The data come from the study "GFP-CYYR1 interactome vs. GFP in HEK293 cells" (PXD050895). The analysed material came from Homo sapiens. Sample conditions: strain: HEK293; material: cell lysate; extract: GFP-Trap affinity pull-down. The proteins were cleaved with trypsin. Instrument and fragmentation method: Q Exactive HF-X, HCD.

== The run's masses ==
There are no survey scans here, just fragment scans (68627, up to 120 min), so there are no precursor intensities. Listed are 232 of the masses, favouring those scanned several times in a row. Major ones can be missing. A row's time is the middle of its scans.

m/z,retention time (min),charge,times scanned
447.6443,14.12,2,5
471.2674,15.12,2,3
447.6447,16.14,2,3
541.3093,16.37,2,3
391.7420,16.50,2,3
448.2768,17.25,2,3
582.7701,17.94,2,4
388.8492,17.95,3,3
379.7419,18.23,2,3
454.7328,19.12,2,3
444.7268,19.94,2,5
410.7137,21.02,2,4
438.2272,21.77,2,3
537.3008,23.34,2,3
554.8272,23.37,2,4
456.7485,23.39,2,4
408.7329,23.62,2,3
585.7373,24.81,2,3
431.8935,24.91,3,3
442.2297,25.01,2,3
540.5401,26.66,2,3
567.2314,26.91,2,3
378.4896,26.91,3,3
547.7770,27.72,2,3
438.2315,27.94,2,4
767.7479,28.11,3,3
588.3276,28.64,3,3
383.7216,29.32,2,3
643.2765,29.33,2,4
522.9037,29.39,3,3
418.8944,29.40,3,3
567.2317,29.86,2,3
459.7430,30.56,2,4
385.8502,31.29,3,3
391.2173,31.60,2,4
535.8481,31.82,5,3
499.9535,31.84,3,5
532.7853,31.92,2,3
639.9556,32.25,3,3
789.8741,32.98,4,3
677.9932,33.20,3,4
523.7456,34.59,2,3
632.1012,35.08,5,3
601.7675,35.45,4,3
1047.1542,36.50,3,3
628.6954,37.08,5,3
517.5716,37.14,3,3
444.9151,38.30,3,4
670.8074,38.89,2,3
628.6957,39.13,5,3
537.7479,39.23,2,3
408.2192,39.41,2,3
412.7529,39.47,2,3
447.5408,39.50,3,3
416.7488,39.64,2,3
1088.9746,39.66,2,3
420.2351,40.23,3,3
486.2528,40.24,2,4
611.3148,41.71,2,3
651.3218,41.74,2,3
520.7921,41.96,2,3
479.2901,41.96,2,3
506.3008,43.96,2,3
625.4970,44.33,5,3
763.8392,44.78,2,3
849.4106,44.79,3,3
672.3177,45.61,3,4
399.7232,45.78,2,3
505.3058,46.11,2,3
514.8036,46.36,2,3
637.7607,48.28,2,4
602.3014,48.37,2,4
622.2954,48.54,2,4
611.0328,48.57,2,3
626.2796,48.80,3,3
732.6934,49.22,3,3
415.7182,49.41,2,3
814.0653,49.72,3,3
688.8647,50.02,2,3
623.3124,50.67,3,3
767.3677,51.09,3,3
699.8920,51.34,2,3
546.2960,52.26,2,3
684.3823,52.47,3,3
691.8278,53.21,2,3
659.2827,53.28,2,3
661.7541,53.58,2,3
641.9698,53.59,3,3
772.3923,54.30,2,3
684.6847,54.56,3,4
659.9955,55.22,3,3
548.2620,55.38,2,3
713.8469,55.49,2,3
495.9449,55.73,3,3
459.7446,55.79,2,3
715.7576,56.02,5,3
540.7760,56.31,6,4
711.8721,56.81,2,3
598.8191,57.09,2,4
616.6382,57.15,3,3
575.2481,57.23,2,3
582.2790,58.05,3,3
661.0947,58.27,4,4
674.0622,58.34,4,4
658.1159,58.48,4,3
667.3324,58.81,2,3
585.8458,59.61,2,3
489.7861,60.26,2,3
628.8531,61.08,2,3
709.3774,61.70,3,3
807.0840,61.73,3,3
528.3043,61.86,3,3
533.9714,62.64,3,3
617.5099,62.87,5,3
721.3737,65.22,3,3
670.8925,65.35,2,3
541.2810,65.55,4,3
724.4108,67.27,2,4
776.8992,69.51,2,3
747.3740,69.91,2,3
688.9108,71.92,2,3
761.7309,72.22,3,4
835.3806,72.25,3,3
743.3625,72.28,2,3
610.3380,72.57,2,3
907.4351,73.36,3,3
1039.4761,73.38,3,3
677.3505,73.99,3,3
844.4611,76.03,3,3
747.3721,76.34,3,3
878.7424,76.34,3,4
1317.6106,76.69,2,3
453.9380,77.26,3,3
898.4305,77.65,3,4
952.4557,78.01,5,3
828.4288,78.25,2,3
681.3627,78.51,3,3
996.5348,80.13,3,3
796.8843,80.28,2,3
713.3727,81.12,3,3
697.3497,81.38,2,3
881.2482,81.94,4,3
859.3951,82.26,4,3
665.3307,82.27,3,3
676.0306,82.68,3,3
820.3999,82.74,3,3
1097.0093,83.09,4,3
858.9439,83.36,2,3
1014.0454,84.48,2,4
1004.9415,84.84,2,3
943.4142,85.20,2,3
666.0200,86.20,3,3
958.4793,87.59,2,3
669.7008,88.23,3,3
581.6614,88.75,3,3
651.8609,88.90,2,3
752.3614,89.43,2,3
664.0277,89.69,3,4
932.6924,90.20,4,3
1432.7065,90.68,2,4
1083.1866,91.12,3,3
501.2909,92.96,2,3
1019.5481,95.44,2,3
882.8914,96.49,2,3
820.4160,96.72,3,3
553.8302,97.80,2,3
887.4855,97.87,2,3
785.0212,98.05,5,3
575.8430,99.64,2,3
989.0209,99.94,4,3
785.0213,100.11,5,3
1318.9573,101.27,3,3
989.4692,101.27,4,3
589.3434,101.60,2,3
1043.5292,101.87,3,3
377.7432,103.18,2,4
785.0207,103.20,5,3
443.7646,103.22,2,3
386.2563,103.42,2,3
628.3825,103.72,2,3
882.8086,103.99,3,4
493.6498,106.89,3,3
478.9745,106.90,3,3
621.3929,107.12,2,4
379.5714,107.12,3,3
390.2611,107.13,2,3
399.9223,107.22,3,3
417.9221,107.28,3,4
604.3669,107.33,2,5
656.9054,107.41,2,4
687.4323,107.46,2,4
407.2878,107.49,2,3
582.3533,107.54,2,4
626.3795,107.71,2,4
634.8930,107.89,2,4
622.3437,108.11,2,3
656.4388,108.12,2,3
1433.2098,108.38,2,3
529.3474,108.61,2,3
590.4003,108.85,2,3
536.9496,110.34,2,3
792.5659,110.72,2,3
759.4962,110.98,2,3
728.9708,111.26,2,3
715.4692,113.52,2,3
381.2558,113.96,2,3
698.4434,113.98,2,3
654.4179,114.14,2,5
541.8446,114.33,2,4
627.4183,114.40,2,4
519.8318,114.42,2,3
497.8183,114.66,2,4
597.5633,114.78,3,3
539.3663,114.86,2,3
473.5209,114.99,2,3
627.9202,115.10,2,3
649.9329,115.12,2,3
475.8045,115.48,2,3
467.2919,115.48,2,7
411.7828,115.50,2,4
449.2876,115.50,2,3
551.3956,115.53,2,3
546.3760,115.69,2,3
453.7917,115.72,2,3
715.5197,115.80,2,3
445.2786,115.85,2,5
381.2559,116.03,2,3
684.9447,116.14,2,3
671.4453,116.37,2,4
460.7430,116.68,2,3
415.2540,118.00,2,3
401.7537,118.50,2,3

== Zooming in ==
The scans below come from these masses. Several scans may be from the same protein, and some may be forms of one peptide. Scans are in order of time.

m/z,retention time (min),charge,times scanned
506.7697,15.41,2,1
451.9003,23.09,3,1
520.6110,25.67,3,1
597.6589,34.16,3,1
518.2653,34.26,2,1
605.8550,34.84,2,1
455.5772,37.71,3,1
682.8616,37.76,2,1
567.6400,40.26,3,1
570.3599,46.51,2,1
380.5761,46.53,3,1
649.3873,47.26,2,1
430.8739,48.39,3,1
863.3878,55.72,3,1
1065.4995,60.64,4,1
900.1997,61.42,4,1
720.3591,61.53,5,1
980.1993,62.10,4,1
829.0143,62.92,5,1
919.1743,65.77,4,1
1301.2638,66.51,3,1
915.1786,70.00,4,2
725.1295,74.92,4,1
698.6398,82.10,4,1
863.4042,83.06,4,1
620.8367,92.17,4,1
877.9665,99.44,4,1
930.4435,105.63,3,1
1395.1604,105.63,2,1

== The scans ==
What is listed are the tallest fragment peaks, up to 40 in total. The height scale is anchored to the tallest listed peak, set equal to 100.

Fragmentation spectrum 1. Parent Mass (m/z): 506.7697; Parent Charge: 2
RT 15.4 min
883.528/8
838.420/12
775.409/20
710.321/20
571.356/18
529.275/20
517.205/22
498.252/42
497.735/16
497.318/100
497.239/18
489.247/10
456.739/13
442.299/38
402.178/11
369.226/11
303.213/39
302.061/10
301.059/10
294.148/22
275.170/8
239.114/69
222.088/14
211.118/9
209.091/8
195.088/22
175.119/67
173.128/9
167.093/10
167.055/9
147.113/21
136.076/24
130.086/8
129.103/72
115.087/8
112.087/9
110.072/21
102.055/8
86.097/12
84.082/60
Top hit: YNRFEKR, more likely than not, 75%
What each peak is: 175.119 = y(1); 303.213 = y(2); 710.321 = b(5); 838.420 = b(6); 498.252 = precursor-NH3²⁺; 84.082 = Imm-K-NH3; 102.055 = Imm-E; 112.087 = Imm-R-NH3; 136.076 = Imm-Y
Probably co-isolated: THYDPPRK [z=2] - 147.113 = y(1); 239.114 = b(2); 402.178 = b(3); 497.318 = y(4); 517.205 = b(4); 775.409 = y(6)

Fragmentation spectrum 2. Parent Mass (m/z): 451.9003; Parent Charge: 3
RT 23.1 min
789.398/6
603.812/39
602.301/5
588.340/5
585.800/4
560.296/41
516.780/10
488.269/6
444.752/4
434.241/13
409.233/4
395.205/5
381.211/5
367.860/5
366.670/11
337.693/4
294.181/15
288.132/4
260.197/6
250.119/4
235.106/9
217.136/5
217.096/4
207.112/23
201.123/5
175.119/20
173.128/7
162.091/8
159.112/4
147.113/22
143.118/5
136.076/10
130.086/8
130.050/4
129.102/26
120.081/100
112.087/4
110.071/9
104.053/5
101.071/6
Top hit: FSSGSAVVSGGSRR, almost certain, 99%
What each peak is: 175.119 = y(1); 409.233 = y(8)²⁺; 444.752 = y(9)²⁺; 488.269 = y(10)²⁺; 516.780 = y(11)²⁺; 560.296 = y(12)²⁺; 603.812 = y(13)²⁺; 235.106 = b(2); 602.301 = y(6)-NH3; 217.096 = b(2)-H2O; 207.112 = a(2); 112.087 = Imm-R-NH3; 120.081 = Imm-F

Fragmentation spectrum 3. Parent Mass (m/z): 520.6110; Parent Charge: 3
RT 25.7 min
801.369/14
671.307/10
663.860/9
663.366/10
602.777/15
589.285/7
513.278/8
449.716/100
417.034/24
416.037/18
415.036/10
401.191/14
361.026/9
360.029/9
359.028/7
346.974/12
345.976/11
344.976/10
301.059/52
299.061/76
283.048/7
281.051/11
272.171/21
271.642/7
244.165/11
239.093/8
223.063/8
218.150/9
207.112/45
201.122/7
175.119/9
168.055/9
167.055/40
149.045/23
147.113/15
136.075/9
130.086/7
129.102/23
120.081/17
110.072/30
Top hit: SFSQKENLLTHQK, highly likely, 90%
What each peak is: 147.113 = y(1); 513.278 = y(4); 663.366 = y(11)²⁺; 129.102 = y(1)-H2O; 130.086 = y(1)-NH3; 207.112 = a(2); 110.072 = Imm-H; 120.081 = Imm-F

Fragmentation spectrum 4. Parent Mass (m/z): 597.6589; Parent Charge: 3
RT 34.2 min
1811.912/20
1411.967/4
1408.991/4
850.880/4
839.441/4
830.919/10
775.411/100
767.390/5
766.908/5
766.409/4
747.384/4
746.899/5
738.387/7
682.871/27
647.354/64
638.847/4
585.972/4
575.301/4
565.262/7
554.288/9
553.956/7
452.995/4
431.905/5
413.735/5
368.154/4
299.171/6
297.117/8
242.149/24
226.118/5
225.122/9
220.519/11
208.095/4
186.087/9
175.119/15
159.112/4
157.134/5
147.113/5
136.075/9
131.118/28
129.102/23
Top hit: LQGQAPGALEAGAAPAGRR, highly likely, 90%
What each peak is: 175.119 = y(1); 413.735 = y(9)²⁺; 647.354 = y(14)²⁺; 682.871 = y(15)²⁺; 746.899 = y(16)²⁺; 775.411 = y(17)²⁺; 839.441 = y(18)²⁺; 242.149 = b(2); 299.171 = b(3); 766.409 = y(17)-H2O²⁺; 225.122 = b(2)-NH3; 186.087 = QG internal; 226.118 = APG internal; 766.908 = y(17)-H2O²⁺+i

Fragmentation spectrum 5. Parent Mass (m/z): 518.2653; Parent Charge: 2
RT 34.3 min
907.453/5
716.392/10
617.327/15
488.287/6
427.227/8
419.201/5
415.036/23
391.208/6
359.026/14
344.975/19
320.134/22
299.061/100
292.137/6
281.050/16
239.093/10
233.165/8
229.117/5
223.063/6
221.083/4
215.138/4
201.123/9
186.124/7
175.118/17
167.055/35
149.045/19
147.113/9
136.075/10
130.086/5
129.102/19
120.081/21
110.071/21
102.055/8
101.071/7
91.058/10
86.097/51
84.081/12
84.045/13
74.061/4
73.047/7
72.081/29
Top hit: (-17.03)-QAHVELAER, almost certain, 99%
What each peak is: 175.118 = y(1); 488.287 = y(4); 617.327 = y(5); 716.392 = y(6); 427.227 = y(7)²⁺; 320.134 = b(3); 419.201 = b(4); 907.453 = y(8)-NH3; 84.045 = a(1); 292.137 = a(3); 391.208 = a(4); 72.081 = Imm-V; 86.097 = Imm-L/I; 101.071 = Imm-Q; 102.055 = Imm-E; 110.071 = Imm-H

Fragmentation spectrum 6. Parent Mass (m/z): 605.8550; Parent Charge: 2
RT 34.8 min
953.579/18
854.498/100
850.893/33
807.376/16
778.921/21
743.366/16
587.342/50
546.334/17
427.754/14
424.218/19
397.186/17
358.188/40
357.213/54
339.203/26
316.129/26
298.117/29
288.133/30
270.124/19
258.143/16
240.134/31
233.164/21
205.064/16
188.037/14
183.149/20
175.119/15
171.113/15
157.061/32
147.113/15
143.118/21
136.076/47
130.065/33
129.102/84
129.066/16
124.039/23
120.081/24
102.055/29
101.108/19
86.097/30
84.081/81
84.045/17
Top hit: KEVPAVPETLK, highly likely, 90%
What each peak is: 147.113 = y(1); 587.342 = y(5); 854.498 = y(8); 427.754 = y(8)²⁺; 258.143 = b(2); 357.213 = b(3); 129.102 = y(1)-H2O; 240.134 = b(2)-H2O; 339.203 = b(3)-H2O; 101.108 = a(1); 84.045 = Imm-E-H2O; 84.081 = Imm-K-NH3; 86.097 = Imm-L/I; 102.055 = Imm-E

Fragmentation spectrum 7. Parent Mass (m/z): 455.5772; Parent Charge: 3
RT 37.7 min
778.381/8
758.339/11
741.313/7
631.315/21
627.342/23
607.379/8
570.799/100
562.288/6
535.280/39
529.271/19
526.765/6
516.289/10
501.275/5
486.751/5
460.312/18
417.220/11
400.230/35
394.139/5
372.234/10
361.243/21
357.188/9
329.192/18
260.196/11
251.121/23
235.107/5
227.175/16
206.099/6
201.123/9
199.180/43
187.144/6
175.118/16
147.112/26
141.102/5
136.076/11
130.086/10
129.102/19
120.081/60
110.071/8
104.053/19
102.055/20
Top hit: RTAAENDFVTLK, almost certain, 99%
What each peak is: 147.112 = y(1); 260.196 = y(2); 361.243 = y(3); 460.312 = y(4); 607.379 = y(5); 329.192 = b(3); 400.230 = b(4); 529.271 = b(5); 758.339 = b(7); 129.102 = y(1)-H2O; 130.086 = y(1)-NH3; 741.313 = b(7)-NH3; 372.234 = a(4); 501.275 = a(5); 102.055 = Imm-E; 120.081 = Imm-F

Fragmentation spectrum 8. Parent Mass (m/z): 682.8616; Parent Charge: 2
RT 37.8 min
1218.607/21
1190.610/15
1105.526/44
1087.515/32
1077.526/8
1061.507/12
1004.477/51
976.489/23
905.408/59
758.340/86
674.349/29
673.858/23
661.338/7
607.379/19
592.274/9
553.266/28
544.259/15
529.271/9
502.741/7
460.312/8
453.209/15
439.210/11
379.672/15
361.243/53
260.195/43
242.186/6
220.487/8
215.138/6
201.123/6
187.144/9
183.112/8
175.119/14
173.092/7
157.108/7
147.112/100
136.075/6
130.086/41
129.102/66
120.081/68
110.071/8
The same neutral mass as scan 7, in a different charge state and at about the same time. Recurring here: scan 7's b(5), b(7), y(1), y(2), y(3), y(4) and y(5).
Top hit: RTAAENDFVTLK, almost certain, 99%
What each peak is: 147.112 = y(1); 260.195 = y(2); 361.243 = y(3); 460.312 = y(4); 607.379 = y(5); 529.271 = b(5); 758.340 = b(7); 379.672 = b(7)²⁺; 905.408 = b(8); 453.209 = b(8)²⁺; 1004.477 = b(9); 502.741 = b(9)²⁺; 1105.526 = b(10); 553.266 = b(10)²⁺; 1218.607 = b(11); 129.102 = y(1)-H2O; 130.086 = y(1)-NH3; 242.186 = y(2)-H2O; 1190.610 = y(11)-H2O; 1087.515 = b(10)-H2O; 544.259 = b(10)-H2O²⁺; 1077.526 = a(10); 673.858 = precursor-H2O²⁺; 674.349 = precursor-NH3²⁺; 173.092 = TA internal; 183.112 = VT-H2O internal; 187.144 = TL-CO internal; 201.123 = VT internal; 215.138 = TL internal; 120.081 = Imm-F

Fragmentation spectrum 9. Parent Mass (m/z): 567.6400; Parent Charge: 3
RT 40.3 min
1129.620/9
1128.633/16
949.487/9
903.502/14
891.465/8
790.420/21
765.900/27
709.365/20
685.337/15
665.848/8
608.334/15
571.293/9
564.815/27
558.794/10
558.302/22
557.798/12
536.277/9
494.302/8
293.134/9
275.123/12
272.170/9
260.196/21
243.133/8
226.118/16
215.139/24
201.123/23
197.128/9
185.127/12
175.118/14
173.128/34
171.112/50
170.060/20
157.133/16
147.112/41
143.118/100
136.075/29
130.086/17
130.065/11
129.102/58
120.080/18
Top hit: AVLSDSPQLSEGKEIK, almost certain, 99%
What each peak is: 147.112 = y(1); 260.196 = y(2); 790.420 = y(7); 903.502 = y(8); 1128.633 = y(10); 564.815 = y(10)²⁺; 608.334 = y(11)²⁺; 665.848 = y(12)²⁺; 709.365 = y(13)²⁺; 765.900 = y(14)²⁺; 171.112 = b(2); 129.102 = y(1)-H2O; 130.086 = y(1)-NH3; 143.118 = a(2); 173.128 = LS-CO internal; 201.123 = LS internal; 215.139 = EI-CO internal; 226.118 = PQ internal; 243.133 = EI internal

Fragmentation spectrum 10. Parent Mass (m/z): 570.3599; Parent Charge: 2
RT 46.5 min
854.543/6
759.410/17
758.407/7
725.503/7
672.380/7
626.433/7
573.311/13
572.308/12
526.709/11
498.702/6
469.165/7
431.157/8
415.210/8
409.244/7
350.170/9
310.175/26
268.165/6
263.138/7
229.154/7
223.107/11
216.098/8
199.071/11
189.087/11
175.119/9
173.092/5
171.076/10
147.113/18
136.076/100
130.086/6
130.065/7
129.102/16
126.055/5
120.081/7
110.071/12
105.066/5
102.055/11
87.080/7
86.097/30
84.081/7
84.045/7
Top hit: ATLEVILRPK, almost certain, 99%
What each peak is: 147.113 = y(1); 626.433 = y(5); 725.503 = y(6); 854.543 = y(7); 173.092 = b(2); 129.102 = y(1)-H2O; 130.086 = y(1)-NH3; 268.165 = b(3)-H2O; 84.045 = Imm-E-H2O; 84.081 = Imm-K-NH3; 86.097 = Imm-L/I; 102.055 = Imm-E

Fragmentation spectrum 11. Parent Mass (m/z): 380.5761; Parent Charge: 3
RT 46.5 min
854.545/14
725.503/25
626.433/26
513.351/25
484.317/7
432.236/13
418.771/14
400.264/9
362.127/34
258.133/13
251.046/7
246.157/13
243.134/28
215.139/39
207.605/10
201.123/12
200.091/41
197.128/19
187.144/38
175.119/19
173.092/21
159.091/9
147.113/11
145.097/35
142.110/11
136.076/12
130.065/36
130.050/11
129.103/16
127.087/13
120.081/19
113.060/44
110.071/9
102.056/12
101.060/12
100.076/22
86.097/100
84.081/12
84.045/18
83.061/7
Same neutral mass as scan 10, at another charge and at about the same time. The peaks in common include that scan's b(2), y(1), y(5), y(6) and y(7).
Top hit: ATLEVILRPK, almost certain, 99%
What each peak is: 147.113 = y(1); 400.264 = y(3); 513.351 = y(4); 626.433 = y(5); 725.503 = y(6); 854.545 = y(7); 484.317 = y(8)²⁺; 173.092 = b(2); 129.103 = y(1)-H2O; 418.771 = y(7)-H2O²⁺; 145.097 = a(2); 84.045 = Imm-E-H2O; 84.081 = Imm-K-NH3; 86.097 = Imm-L/I; 102.056 = Imm-E

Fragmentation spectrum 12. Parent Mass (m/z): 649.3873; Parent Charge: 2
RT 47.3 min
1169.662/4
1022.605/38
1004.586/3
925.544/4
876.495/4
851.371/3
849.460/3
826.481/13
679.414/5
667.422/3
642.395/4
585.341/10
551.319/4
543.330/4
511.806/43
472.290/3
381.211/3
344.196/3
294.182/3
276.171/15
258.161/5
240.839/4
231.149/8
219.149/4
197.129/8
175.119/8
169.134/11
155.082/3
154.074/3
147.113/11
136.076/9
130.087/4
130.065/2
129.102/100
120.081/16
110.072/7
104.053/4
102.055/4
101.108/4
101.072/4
Top hit: KFPVFKAVSFK, almost certain, 99%
What each peak is: 147.113 = y(1); 294.182 = y(2); 381.211 = y(3); 551.319 = y(5); 679.414 = y(6); 826.481 = y(7); 925.544 = y(8); 1022.605 = y(9); 511.806 = y(9)²⁺; 1169.662 = y(10); 585.341 = y(10)²⁺; 276.171 = b(2); 472.290 = b(4); 1004.586 = b(9); 129.102 = y(1)-H2O; 130.087 = y(1)-NH3; 258.161 = b(2)-H2O; 101.108 = a(1); 169.134 = PV-CO internal; 197.129 = PV internal; 344.196 = FPV internal; 543.330 = PVFKA internal; 642.395 = PVFKAV internal; 120.081 = Imm-F

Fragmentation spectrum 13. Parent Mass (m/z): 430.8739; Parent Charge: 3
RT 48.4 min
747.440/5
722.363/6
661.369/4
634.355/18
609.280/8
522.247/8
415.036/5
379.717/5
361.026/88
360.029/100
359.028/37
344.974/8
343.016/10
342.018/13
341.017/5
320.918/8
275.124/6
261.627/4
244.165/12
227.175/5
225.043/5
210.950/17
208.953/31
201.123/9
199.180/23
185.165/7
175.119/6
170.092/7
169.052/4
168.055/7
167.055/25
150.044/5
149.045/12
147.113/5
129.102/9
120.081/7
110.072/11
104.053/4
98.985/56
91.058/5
Top hit: NMSVHLSPCFR, highly likely, 90%
What each peak is: 175.119 = y(1); 522.247 = y(4); 261.627 = y(4)²⁺; 609.280 = y(5); 722.363 = y(6); 104.053 = Imm-M; 110.072 = Imm-H; 120.081 = Imm-F

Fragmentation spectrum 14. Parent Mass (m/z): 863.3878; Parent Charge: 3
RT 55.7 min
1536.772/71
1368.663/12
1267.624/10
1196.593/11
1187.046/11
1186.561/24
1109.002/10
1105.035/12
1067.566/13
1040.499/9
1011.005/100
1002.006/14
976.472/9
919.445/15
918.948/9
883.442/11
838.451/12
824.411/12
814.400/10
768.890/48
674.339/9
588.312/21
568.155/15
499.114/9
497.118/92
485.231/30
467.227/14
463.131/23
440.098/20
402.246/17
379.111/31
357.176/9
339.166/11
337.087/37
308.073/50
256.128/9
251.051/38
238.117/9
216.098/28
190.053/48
Top hit: (+42.01)-M(+15.99)M(+15.99)CGAPSATQPATAETQHIADQVR, almost certain, 99%
What each peak is: 402.246 = y(3); 588.312 = y(5); 838.451 = y(7); 1067.566 = y(9); 1196.593 = y(10); 1267.624 = y(11); 1368.663 = y(12); 1536.772 = y(14); 768.890 = y(14)²⁺; 883.442 = y(16)²⁺; 918.948 = y(17)²⁺; 1011.005 = y(19)²⁺; 190.053 = b(1); 337.087 = b(2); 440.098 = b(3); 497.118 = b(4); 568.155 = b(5); 824.411 = y(15)-NH3²⁺; 1002.006 = y(19)-H2O²⁺; 238.117 = APS-H2O internal; 251.051 = M(+15.99)C internal; 256.128 = APS internal; 308.073 = M(+15.99)CG internal; 357.176 = PSAT internal; 379.111 = M(+15.99)CGA internal; 485.231 = PSATQ internal; 919.445 = y(17)²⁺+i

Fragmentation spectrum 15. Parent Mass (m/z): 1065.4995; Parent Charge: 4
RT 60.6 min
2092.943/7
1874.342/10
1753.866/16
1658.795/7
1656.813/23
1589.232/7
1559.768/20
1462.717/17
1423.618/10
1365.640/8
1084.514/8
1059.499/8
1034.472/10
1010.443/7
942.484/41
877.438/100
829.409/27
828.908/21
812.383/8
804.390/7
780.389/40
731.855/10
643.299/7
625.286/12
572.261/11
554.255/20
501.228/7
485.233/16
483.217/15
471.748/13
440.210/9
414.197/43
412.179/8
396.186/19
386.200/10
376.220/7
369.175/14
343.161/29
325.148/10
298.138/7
Top hit: AAEAAASAYYNPGNPHNVYMPTSQPPPPPYYPPEDKKTQ, highly likely, 90%
What each peak is: 376.220 = y(3); 942.484 = y(8); 471.748 = y(8)²⁺; 1462.717 = y(12); 731.855 = y(12)²⁺; 1559.768 = y(13); 780.389 = y(13)²⁺; 1656.813 = y(14); 828.908 = y(14)²⁺; 1753.866 = y(15); 877.438 = y(15)²⁺; 1059.499 = y(28)³⁺; 343.161 = b(4); 414.197 = b(5); 485.233 = b(6); 572.261 = b(7); 643.299 = b(8); 2092.943 = b(20); 325.148 = b(4)-H2O; 396.186 = b(5)-H2O; 554.255 = b(7)-H2O; 625.286 = b(8)-H2O; 386.200 = a(5); 829.409 = y(14)²⁺+i

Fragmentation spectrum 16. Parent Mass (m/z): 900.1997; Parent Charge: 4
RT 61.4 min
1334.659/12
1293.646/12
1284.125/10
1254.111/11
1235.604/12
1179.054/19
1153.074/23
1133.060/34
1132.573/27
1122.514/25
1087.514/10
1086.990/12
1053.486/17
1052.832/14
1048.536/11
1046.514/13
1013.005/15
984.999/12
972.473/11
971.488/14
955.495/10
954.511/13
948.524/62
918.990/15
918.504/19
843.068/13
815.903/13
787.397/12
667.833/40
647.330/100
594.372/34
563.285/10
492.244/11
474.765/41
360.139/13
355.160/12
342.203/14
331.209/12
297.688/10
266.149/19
Top hit: RLEWLQQHGGEPAAGPYLSVDPAPPAEERDVGR, highly likely, 90%
What each peak is: 331.209 = y(3); 563.285 = y(10)²⁺; 1293.646 = y(12); 647.330 = y(12)²⁺; 1013.005 = y(19)²⁺; 1132.573 = y(22)²⁺; 1254.111 = y(25)²⁺; 954.511 = b(7); 1334.659 = b(11); 667.833 = b(11)²⁺; 787.397 = b(14)²⁺; 815.903 = b(15)²⁺; 1153.074 = b(21)²⁺; 266.149 = PAP internal; 355.160 = GEPA internal

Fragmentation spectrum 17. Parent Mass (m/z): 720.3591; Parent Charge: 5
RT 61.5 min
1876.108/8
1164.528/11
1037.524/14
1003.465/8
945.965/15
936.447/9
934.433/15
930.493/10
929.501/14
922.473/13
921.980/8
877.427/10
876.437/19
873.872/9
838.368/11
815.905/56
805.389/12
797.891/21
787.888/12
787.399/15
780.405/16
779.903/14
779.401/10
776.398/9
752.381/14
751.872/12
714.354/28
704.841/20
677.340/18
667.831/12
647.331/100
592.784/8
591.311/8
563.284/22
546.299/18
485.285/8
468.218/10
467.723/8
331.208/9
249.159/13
Same neutral mass as scan 16, at another charge and at about the same time. The peaks in common include that scan's b(11)²⁺, b(14)²⁺, b(15)²⁺, y(3), y(10)²⁺ and y(12)²⁺.
Top hit: RLEWLQQHGGEPAAGPYLSVDPAPPAEERDVGR, highly likely, 90%
What each peak is: 331.208 = y(3); 563.284 = y(10)²⁺; 647.331 = y(12)²⁺; 704.841 = y(13)²⁺; 797.891 = y(15)²⁺; 667.831 = b(11)²⁺; 751.872 = b(13)²⁺; 787.399 = b(14)²⁺; 815.905 = b(15)²⁺; 945.965 = b(17)²⁺; 714.354 = y(6)-NH3

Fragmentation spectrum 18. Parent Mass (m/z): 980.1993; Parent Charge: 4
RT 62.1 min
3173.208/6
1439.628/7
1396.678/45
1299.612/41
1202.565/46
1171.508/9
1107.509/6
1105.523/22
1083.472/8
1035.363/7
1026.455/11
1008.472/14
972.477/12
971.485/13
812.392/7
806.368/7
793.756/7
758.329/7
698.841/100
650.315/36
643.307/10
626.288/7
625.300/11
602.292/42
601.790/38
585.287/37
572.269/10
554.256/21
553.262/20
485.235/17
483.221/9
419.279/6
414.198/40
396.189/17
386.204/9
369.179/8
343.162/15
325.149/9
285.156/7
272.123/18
Relative to scan 15, this peptide measures about 341.20 Da lighter. The peaks in common include scan 15's b(4), b(5), b(6), b(7) and b(8).
Top hit: AAEAAASAYYNPGNPHNVYM(+15.99)PTSQPPPPPYYPPEDK, highly likely, 90%
What each peak is: 585.287 = y(5); 1008.472 = y(8); 1105.523 = y(9); 553.262 = y(9)²⁺; 1202.565 = y(10); 601.790 = y(10)²⁺; 1299.612 = y(11); 650.315 = y(11)²⁺; 1396.678 = y(12); 698.841 = y(12)²⁺; 272.123 = b(3); 343.162 = b(4); 414.198 = b(5); 485.235 = b(6); 572.269 = b(7); 643.307 = b(8); 806.368 = b(9); 1083.472 = b(11); 325.149 = b(4)-H2O; 396.189 = b(5)-H2O; 554.256 = b(7)-H2O; 625.300 = b(8)-H2O; 386.204 = a(5); 758.329 = PHNVYM(+15.99) internal; 602.292 = y(10)²⁺+i

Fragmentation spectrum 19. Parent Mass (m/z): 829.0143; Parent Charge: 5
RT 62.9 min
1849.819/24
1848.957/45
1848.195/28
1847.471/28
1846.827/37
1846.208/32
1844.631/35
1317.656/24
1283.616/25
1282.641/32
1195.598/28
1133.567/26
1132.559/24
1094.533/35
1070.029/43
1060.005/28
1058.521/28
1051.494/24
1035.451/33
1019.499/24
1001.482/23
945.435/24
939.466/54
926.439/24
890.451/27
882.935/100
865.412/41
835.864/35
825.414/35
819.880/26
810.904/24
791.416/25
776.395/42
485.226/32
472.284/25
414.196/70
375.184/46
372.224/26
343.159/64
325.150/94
Top hit: HKPELSPTPQNVQTDDTLNFLDTCDLHTEHIKPSLR with an M+1 precursor, about even, 55%
What each peak is: 472.284 = y(4); 825.414 = y(14)²⁺; 882.935 = y(15)²⁺; 939.466 = y(16)²⁺; 1070.029 = y(18)²⁺; 890.451 = b(8); 1001.482 = b(18)²⁺; 1058.521 = b(19)²⁺; 1283.616 = y(22)-NH3²⁺

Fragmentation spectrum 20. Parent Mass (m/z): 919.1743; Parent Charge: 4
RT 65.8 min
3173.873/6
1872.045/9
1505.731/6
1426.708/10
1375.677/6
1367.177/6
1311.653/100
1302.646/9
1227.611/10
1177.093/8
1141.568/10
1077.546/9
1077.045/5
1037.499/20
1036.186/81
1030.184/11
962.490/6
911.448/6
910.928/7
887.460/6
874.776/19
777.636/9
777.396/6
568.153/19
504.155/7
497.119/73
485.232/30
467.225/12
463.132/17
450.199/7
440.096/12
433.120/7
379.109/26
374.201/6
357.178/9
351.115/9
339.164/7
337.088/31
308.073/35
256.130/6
Relative to scan 14, the neutral mass is about 1085.53 Da heavier. The peaks in common include scan 14's b(2), b(3), b(4) and b(5). Shifted by that mass, divided by the ion's charge: scan 14's y(14)²⁺ to 1311.653 (y(23)²⁺ here).
Top hit: (+42.01)-M(+15.99)M(+15.99)CGAPSATQPATAETQHIADQVRSQLEEKENK, highly likely, 90%
What each peak is: 962.490 = y(16)²⁺; 1077.045 = y(18)²⁺; 1141.568 = y(19)²⁺; 1177.093 = y(20)²⁺; 1227.611 = y(21)²⁺; 1311.653 = y(23)²⁺; 874.776 = y(23)³⁺; 1375.677 = y(24)²⁺; 1036.186 = y(28)³⁺; 337.088 = b(2); 440.096 = b(3); 497.119 = b(4); 568.153 = b(5); 1302.646 = y(23)-H2O²⁺; 1367.177 = y(24)-NH3²⁺; 433.120 = b(4)-CH4SO; 504.155 = b(5)-CH4SO; 256.130 = APS internal; 308.073 = M(+15.99)CG internal; 357.178 = PSAT internal; 379.109 = M(+15.99)CGA internal; 485.232 = PSATQ internal; 1077.546 = y(18)²⁺+i

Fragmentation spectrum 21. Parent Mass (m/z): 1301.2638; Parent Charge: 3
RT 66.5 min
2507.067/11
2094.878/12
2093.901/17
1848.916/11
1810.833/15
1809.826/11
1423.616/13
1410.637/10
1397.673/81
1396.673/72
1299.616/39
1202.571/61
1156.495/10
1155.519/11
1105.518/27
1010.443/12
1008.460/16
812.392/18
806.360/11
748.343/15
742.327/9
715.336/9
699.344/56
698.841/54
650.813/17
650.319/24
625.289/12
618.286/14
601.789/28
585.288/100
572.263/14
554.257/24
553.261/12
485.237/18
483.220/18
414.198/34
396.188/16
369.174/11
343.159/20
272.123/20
Compared with scan 18, the neutral mass is about 16.00 Da lighter. The peaks in common include scan 18's y(9), y(9)²⁺, y(10), y(10)²⁺, y(11), y(11)²⁺, y(12) and y(12)²⁺.
Top hit: AAEAAASAYYNPGNPHNVYMPTSQPPPPPYYPPEDK, highly likely, 90%
What each peak is: 585.288 = y(5); 748.343 = y(6); 1008.460 = y(8); 1105.518 = y(9); 553.261 = y(9)²⁺; 1202.571 = y(10); 601.789 = y(10)²⁺; 1299.616 = y(11); 650.319 = y(11)²⁺; 1396.673 = y(12); 698.841 = y(12)²⁺; 272.123 = b(3); 343.159 = b(4); 414.198 = b(5); 485.237 = b(6); 572.263 = b(7); 806.360 = b(9); 396.188 = b(5)-H2O; 554.257 = b(7)-H2O; 625.289 = b(8)-H2O; 618.286 = PPPYY internal; 742.327 = PHNVYM internal; 699.344 = y(12)²⁺+i; 1397.673 = y(12)+i

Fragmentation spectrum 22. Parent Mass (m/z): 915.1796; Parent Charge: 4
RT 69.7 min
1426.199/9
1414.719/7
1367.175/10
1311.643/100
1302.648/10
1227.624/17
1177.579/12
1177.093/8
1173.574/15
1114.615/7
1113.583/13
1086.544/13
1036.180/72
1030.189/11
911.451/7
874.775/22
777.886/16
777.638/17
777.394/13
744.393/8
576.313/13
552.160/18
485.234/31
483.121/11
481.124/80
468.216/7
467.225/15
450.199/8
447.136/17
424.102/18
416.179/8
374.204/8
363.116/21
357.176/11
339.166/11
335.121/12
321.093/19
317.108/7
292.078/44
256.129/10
Relative to scan 20, this peptide measures about 15.98 Da lighter. Recurring here: scan 20's y(20)²⁺, y(21)²⁺, y(23)³⁺ and y(28)³⁺.
Top hit: (+42.01)-M(+15.99)MCGAPSATQPATAETQHIADQVRSQLEEKENK, about even, 55%; (+42.01)-MM(+15.99)CGAPSATQPATAETQHIADQVRSQLEEKENK, less likely, 35%
What each peak is for the first candidate: 744.393 = y(12)²⁺; 1177.093 = y(20)²⁺; 1227.624 = y(21)²⁺; 874.775 = y(23)³⁺; 1426.199 = y(25)²⁺; 1036.180 = y(28)³⁺; 321.093 = b(2); 424.102 = b(3); 481.124 = b(4); 552.160 = b(5); 1086.544 = y(9)-H2O; 1302.648 = y(23)-H2O²⁺; 1367.175 = y(24)-NH3²⁺; 256.129 = APS internal; 292.078 = MCG internal; 357.176 = PSAT internal; 363.116 = MCGA internal; 485.234 = PSATQ internal

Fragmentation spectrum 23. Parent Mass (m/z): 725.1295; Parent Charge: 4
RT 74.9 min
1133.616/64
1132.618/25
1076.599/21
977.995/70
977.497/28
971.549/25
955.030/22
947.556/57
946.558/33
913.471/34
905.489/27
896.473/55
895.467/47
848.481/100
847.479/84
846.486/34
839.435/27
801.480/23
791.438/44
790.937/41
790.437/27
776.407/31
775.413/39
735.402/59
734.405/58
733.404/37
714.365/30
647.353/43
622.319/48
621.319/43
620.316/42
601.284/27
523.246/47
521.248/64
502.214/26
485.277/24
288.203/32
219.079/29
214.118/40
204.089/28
Relative to scan 4, the neutral mass is about 1106.53 Da heavier. Recurring here: scan 4's y(14)²⁺, y(17)²⁺ and y(18)²⁺.
Top hit: NVFDFLNEKLQGQAPGALEAGAAPAGRR, about even, 60%
What each peak is: 647.353 = y(14)²⁺; 775.413 = y(17)²⁺; 839.435 = y(18)²⁺; 895.467 = y(26)³⁺; 214.118 = b(2)
Probably co-isolated: SDIGEVILVGGMTR [z=2] - 502.214 = b(5); 521.248 = y(5); 601.284 = b(6); 620.316 = y(6); 714.365 = b(7); 733.404 = y(7); 846.486 = y(8)

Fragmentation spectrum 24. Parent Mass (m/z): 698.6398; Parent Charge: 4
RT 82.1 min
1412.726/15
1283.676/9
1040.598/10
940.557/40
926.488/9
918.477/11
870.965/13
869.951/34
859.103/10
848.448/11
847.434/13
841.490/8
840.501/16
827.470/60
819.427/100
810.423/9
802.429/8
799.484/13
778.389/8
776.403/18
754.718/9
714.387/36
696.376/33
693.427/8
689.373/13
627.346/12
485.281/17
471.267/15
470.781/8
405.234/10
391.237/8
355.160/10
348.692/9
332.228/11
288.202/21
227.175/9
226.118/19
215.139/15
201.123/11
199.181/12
Top hit: RVTNVGSLLLTPQENESLFTFLGKK, almost certain, 99%
What each peak is: 332.228 = y(3); 693.427 = y(6); 840.501 = y(7); 1040.598 = y(9); 1283.676 = y(11); 1412.726 = y(12); 819.427 = y(14)²⁺; 869.951 = y(15)²⁺; 926.488 = y(16)²⁺; 471.267 = b(4); 627.346 = b(6); 714.387 = b(7); 827.470 = b(8); 940.557 = b(9); 470.781 = b(9)²⁺; 810.423 = y(14)-H2O²⁺; 696.376 = b(7)-H2O; 348.692 = b(7)-H2O²⁺; 405.234 = b(8)-H2O²⁺; 199.181 = LL-CO internal; 201.123 = VT internal; 215.139 = LT internal; 226.118 = PQ internal; 227.175 = LL internal; 355.160 = PQE internal

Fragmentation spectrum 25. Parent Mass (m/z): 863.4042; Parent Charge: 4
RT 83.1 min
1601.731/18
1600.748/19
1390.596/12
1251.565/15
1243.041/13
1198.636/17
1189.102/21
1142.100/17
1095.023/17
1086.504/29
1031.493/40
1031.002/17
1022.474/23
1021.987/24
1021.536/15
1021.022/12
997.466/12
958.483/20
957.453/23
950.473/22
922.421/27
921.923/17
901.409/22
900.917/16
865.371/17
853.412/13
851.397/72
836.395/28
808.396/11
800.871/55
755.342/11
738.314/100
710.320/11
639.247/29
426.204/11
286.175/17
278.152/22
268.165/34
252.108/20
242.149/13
Top hit: NHSEGGGVIVNNTESILMSYDHVELTFNDMK, highly likely, 90%
What each peak is: 278.152 = y(2); 755.342 = y(6); 997.466 = y(8); 865.371 = y(14)²⁺; 921.923 = y(15)²⁺; 1021.987 = y(17)²⁺; 1086.504 = y(18)²⁺; 252.108 = b(2); 639.247 = b(7); 738.314 = b(8); 851.397 = b(9); 426.204 = b(9)²⁺; 950.473 = b(10); 710.320 = a(8); 922.421 = y(15)²⁺+i

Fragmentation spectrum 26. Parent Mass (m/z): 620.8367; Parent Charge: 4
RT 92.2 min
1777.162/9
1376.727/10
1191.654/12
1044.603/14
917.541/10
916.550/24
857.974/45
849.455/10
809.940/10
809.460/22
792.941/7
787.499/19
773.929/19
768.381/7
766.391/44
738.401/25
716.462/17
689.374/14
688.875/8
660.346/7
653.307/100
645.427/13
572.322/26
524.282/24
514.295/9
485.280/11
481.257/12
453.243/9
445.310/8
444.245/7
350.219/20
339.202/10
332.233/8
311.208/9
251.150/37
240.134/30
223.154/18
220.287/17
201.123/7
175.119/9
Top hit: HLVMGDIPAAVNAFQEAASLLGKK, almost certain, 99%
What each peak is: 332.233 = y(3); 445.310 = y(4); 645.427 = y(6); 716.462 = y(7); 787.499 = y(8); 916.550 = y(9); 1044.603 = y(10); 1191.654 = y(11); 1376.727 = y(13); 688.875 = y(13)²⁺; 738.401 = y(14)²⁺; 773.929 = y(15)²⁺; 809.460 = y(16)²⁺; 857.974 = y(17)²⁺; 572.322 = y(17)³⁺; 251.150 = b(2); 350.219 = b(3); 481.257 = b(4); 653.307 = b(6); 766.391 = b(7); 514.295 = y(10)-NH3²⁺; 849.455 = y(17)-NH3²⁺; 223.154 = a(2); 201.123 = SL internal; 240.134 = PAA internal; 339.202 = PAAV internal; 453.243 = PAAVN internal; 524.282 = PAAVNA internal

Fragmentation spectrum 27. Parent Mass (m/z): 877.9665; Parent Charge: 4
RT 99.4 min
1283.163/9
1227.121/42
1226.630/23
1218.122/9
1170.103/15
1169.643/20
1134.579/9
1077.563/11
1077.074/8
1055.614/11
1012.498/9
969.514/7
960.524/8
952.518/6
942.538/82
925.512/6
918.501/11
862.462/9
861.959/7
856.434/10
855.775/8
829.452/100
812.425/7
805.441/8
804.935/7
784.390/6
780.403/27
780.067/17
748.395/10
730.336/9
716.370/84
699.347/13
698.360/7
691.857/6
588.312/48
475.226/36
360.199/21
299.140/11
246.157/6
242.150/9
Top hit: not identified

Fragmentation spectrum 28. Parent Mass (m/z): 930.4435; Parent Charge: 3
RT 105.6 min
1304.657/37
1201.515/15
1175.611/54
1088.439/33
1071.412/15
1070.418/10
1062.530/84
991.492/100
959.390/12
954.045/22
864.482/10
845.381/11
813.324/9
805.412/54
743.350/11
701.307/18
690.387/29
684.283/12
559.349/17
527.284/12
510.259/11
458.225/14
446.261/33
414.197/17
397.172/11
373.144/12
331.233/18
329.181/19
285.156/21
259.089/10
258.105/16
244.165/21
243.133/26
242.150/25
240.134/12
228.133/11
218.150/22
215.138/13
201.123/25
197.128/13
Top hit: SLQENEEEEIGNLELAWDMLDLAK, almost certain, 99%
What each peak is: 218.150 = y(2); 331.233 = y(3); 446.261 = y(4); 559.349 = y(5); 690.387 = y(6); 805.412 = y(7); 991.492 = y(8); 1062.530 = y(9); 1175.611 = y(10); 1304.657 = y(11); 201.123 = b(2); 329.181 = b(3); 458.225 = b(4); 701.307 = b(6); 959.390 = b(8); 1088.439 = b(9); 1201.515 = b(10); 684.283 = b(6)-NH3; 813.324 = b(7)-NH3; 1070.418 = b(9)-H2O; 1071.412 = b(9)-NH3; 215.138 = EI-CO internal; 228.133 = NL internal; 242.150 = LQ internal; 243.133 = EI internal; 285.156 = IGN internal; 414.197 = EIGN internal

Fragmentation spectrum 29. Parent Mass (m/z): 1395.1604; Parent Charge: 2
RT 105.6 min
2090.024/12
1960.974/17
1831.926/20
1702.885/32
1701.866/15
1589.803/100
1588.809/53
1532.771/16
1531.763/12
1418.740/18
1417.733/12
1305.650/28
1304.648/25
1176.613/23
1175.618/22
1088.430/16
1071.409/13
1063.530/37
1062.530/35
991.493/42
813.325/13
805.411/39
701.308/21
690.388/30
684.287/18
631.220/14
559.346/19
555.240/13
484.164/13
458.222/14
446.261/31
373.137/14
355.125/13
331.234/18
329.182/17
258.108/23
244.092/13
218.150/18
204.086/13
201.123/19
The same neutral mass as scan 28, at another charge and at about the same time. The peaks in common include scan 28's y(4), y(5), y(6), y(7), y(8), y(9), y(10) and y(11).
Top hit: SLQENEEEEIGNLELAWDMLDLAK, almost certain, 99%
What each peak is: 218.150 = y(2); 331.234 = y(3); 446.261 = y(4); 559.346 = y(5); 690.388 = y(6); 805.411 = y(7); 991.493 = y(8); 1062.530 = y(9); 1175.618 = y(10); 1304.648 = y(11); 1417.733 = y(12); 1531.763 = y(13); 1588.809 = y(14); 1701.866 = y(15); 201.123 = b(2); 329.182 = b(3); 458.222 = b(4); 701.308 = b(6); 1088.430 = b(9); 555.240 = b(5)-NH3; 684.287 = b(6)-NH3; 813.325 = b(7)-NH3; 1071.409 = b(9)-NH3; 244.092 = EN internal; 258.108 = QE internal; 355.125 = ENE-H2O internal; 373.137 = ENE internal; 1063.530 = y(9)+i; 1176.613 = y(10)+i; 1305.650 = y(11)+i; 1418.740 = y(12)+i; 1532.771 = y(13)+i; 1589.803 = y(14)+i

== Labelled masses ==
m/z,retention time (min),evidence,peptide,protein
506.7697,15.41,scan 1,YNRFEKR (uncertain),"RPS11, if the peptide is right"
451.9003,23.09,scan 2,FSSGSAVVSGGSRR,"KRT2 (or a close relative), a contaminant"
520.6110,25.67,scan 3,SFSQKENLLTHQK,ZNF146
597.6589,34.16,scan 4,LQGQAPGALEAGAAPAGRR,ZGPAT
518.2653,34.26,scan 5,(-17.03)-QAHVELAER,POLD1
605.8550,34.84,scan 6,KEVPAVPETLK,RPL7
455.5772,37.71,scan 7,RTAAENDFVTLK,"KRT2 (or a close relative), a contaminant"
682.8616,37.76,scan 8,RTAAENDFVTLK,"KRT2 (or a close relative), a contaminant"
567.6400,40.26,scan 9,AVLSDSPQLSEGKEIK,HAUS6
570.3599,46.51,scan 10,ATLEVILRPK,EXOSC5
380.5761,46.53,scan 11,ATLEVILRPK,EXOSC5
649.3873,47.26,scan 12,KFPVFKAVSFK,CSTB
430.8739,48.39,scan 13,NMSVHLSPCFR,RPS11
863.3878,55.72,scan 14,(+42.01)-M(+15.99)M(+15.99)CGAPSATQPATAETQHIADQVR,CSTB
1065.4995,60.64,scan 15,AAEAAASAYYNPGNPHNVYMPTSQPPPPPYYPPEDKKTQ,WBP2
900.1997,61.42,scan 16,RLEWLQQHGGEPAAGPYLSVDPAPPAEERDVGR,DOHH
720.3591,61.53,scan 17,RLEWLQQHGGEPAAGPYLSVDPAPPAEERDVGR,DOHH
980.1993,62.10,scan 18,AAEAAASAYYNPGNPHNVYM(+15.99)PTSQPPPPPYYPPEDK,WBP2
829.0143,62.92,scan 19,HKPELSPTPQNVQTDDTLNFLDTCDLHTEHIKPSLR with an M+1 precursor (uncertain),"HAUS6, if the peptide is right"
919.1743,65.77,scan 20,(+42.01)-M(+15.99)M(+15.99)CGAPSATQPATAETQHIADQVRSQLEEKENK,CSTB
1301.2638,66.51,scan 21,AAEAAASAYYNPGNPHNVYMPTSQPPPPPYYPPEDK,WBP2
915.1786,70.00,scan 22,(+42.01)-M(+15.99)MCGAPSATQPATAETQHIADQVRSQLEEKENK (site uncertain),CSTB
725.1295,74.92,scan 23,NVFDFLNEKLQGQAPGALEAGAAPAGRR (uncertain),"ZGPAT, if the peptide is right"
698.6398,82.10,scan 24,RVTNVGSLLLTPQENESLFTFLGKK,WASL
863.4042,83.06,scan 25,NHSEGGGVIVNNTESILMSYDHVELTFNDMK,WBP2
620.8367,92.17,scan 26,HLVMGDIPAAVNAFQEAASLLGKK,NASP
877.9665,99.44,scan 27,unknown,-
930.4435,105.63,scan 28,SLQENEEEEIGNLELAWDMLDLAK,NASP
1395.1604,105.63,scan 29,SLQENEEEEIGNLELAWDMLDLAK,NASP

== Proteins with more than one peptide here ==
- Scans 2, 7 and 8: 2 peptides of Keratin, type II cytoskeletal 2 epidermal (KRT2, P35908), a common contaminant. These scans cover residues 22-35 and 275-286 of its 639 residues.
- Scans 12, 14, 20 and 22: 3 peptides of Cystatin-B (CSTB, P04080). These scans cover residues 1-44 of its 98 residues.
- Scans 15, 18, 21 and 25: 3 peptides of WW domain-binding protein 2 (WBP2, Q969T9). These scans cover residues 6-36 and 223-261 of its 261 residues.
- Scans 26, 28 and 29: 2 peptides of Nuclear autoantigenic sperm protein (NASP, P49321). These scans cover residues 53-76 and 503-526 of its 788 residues.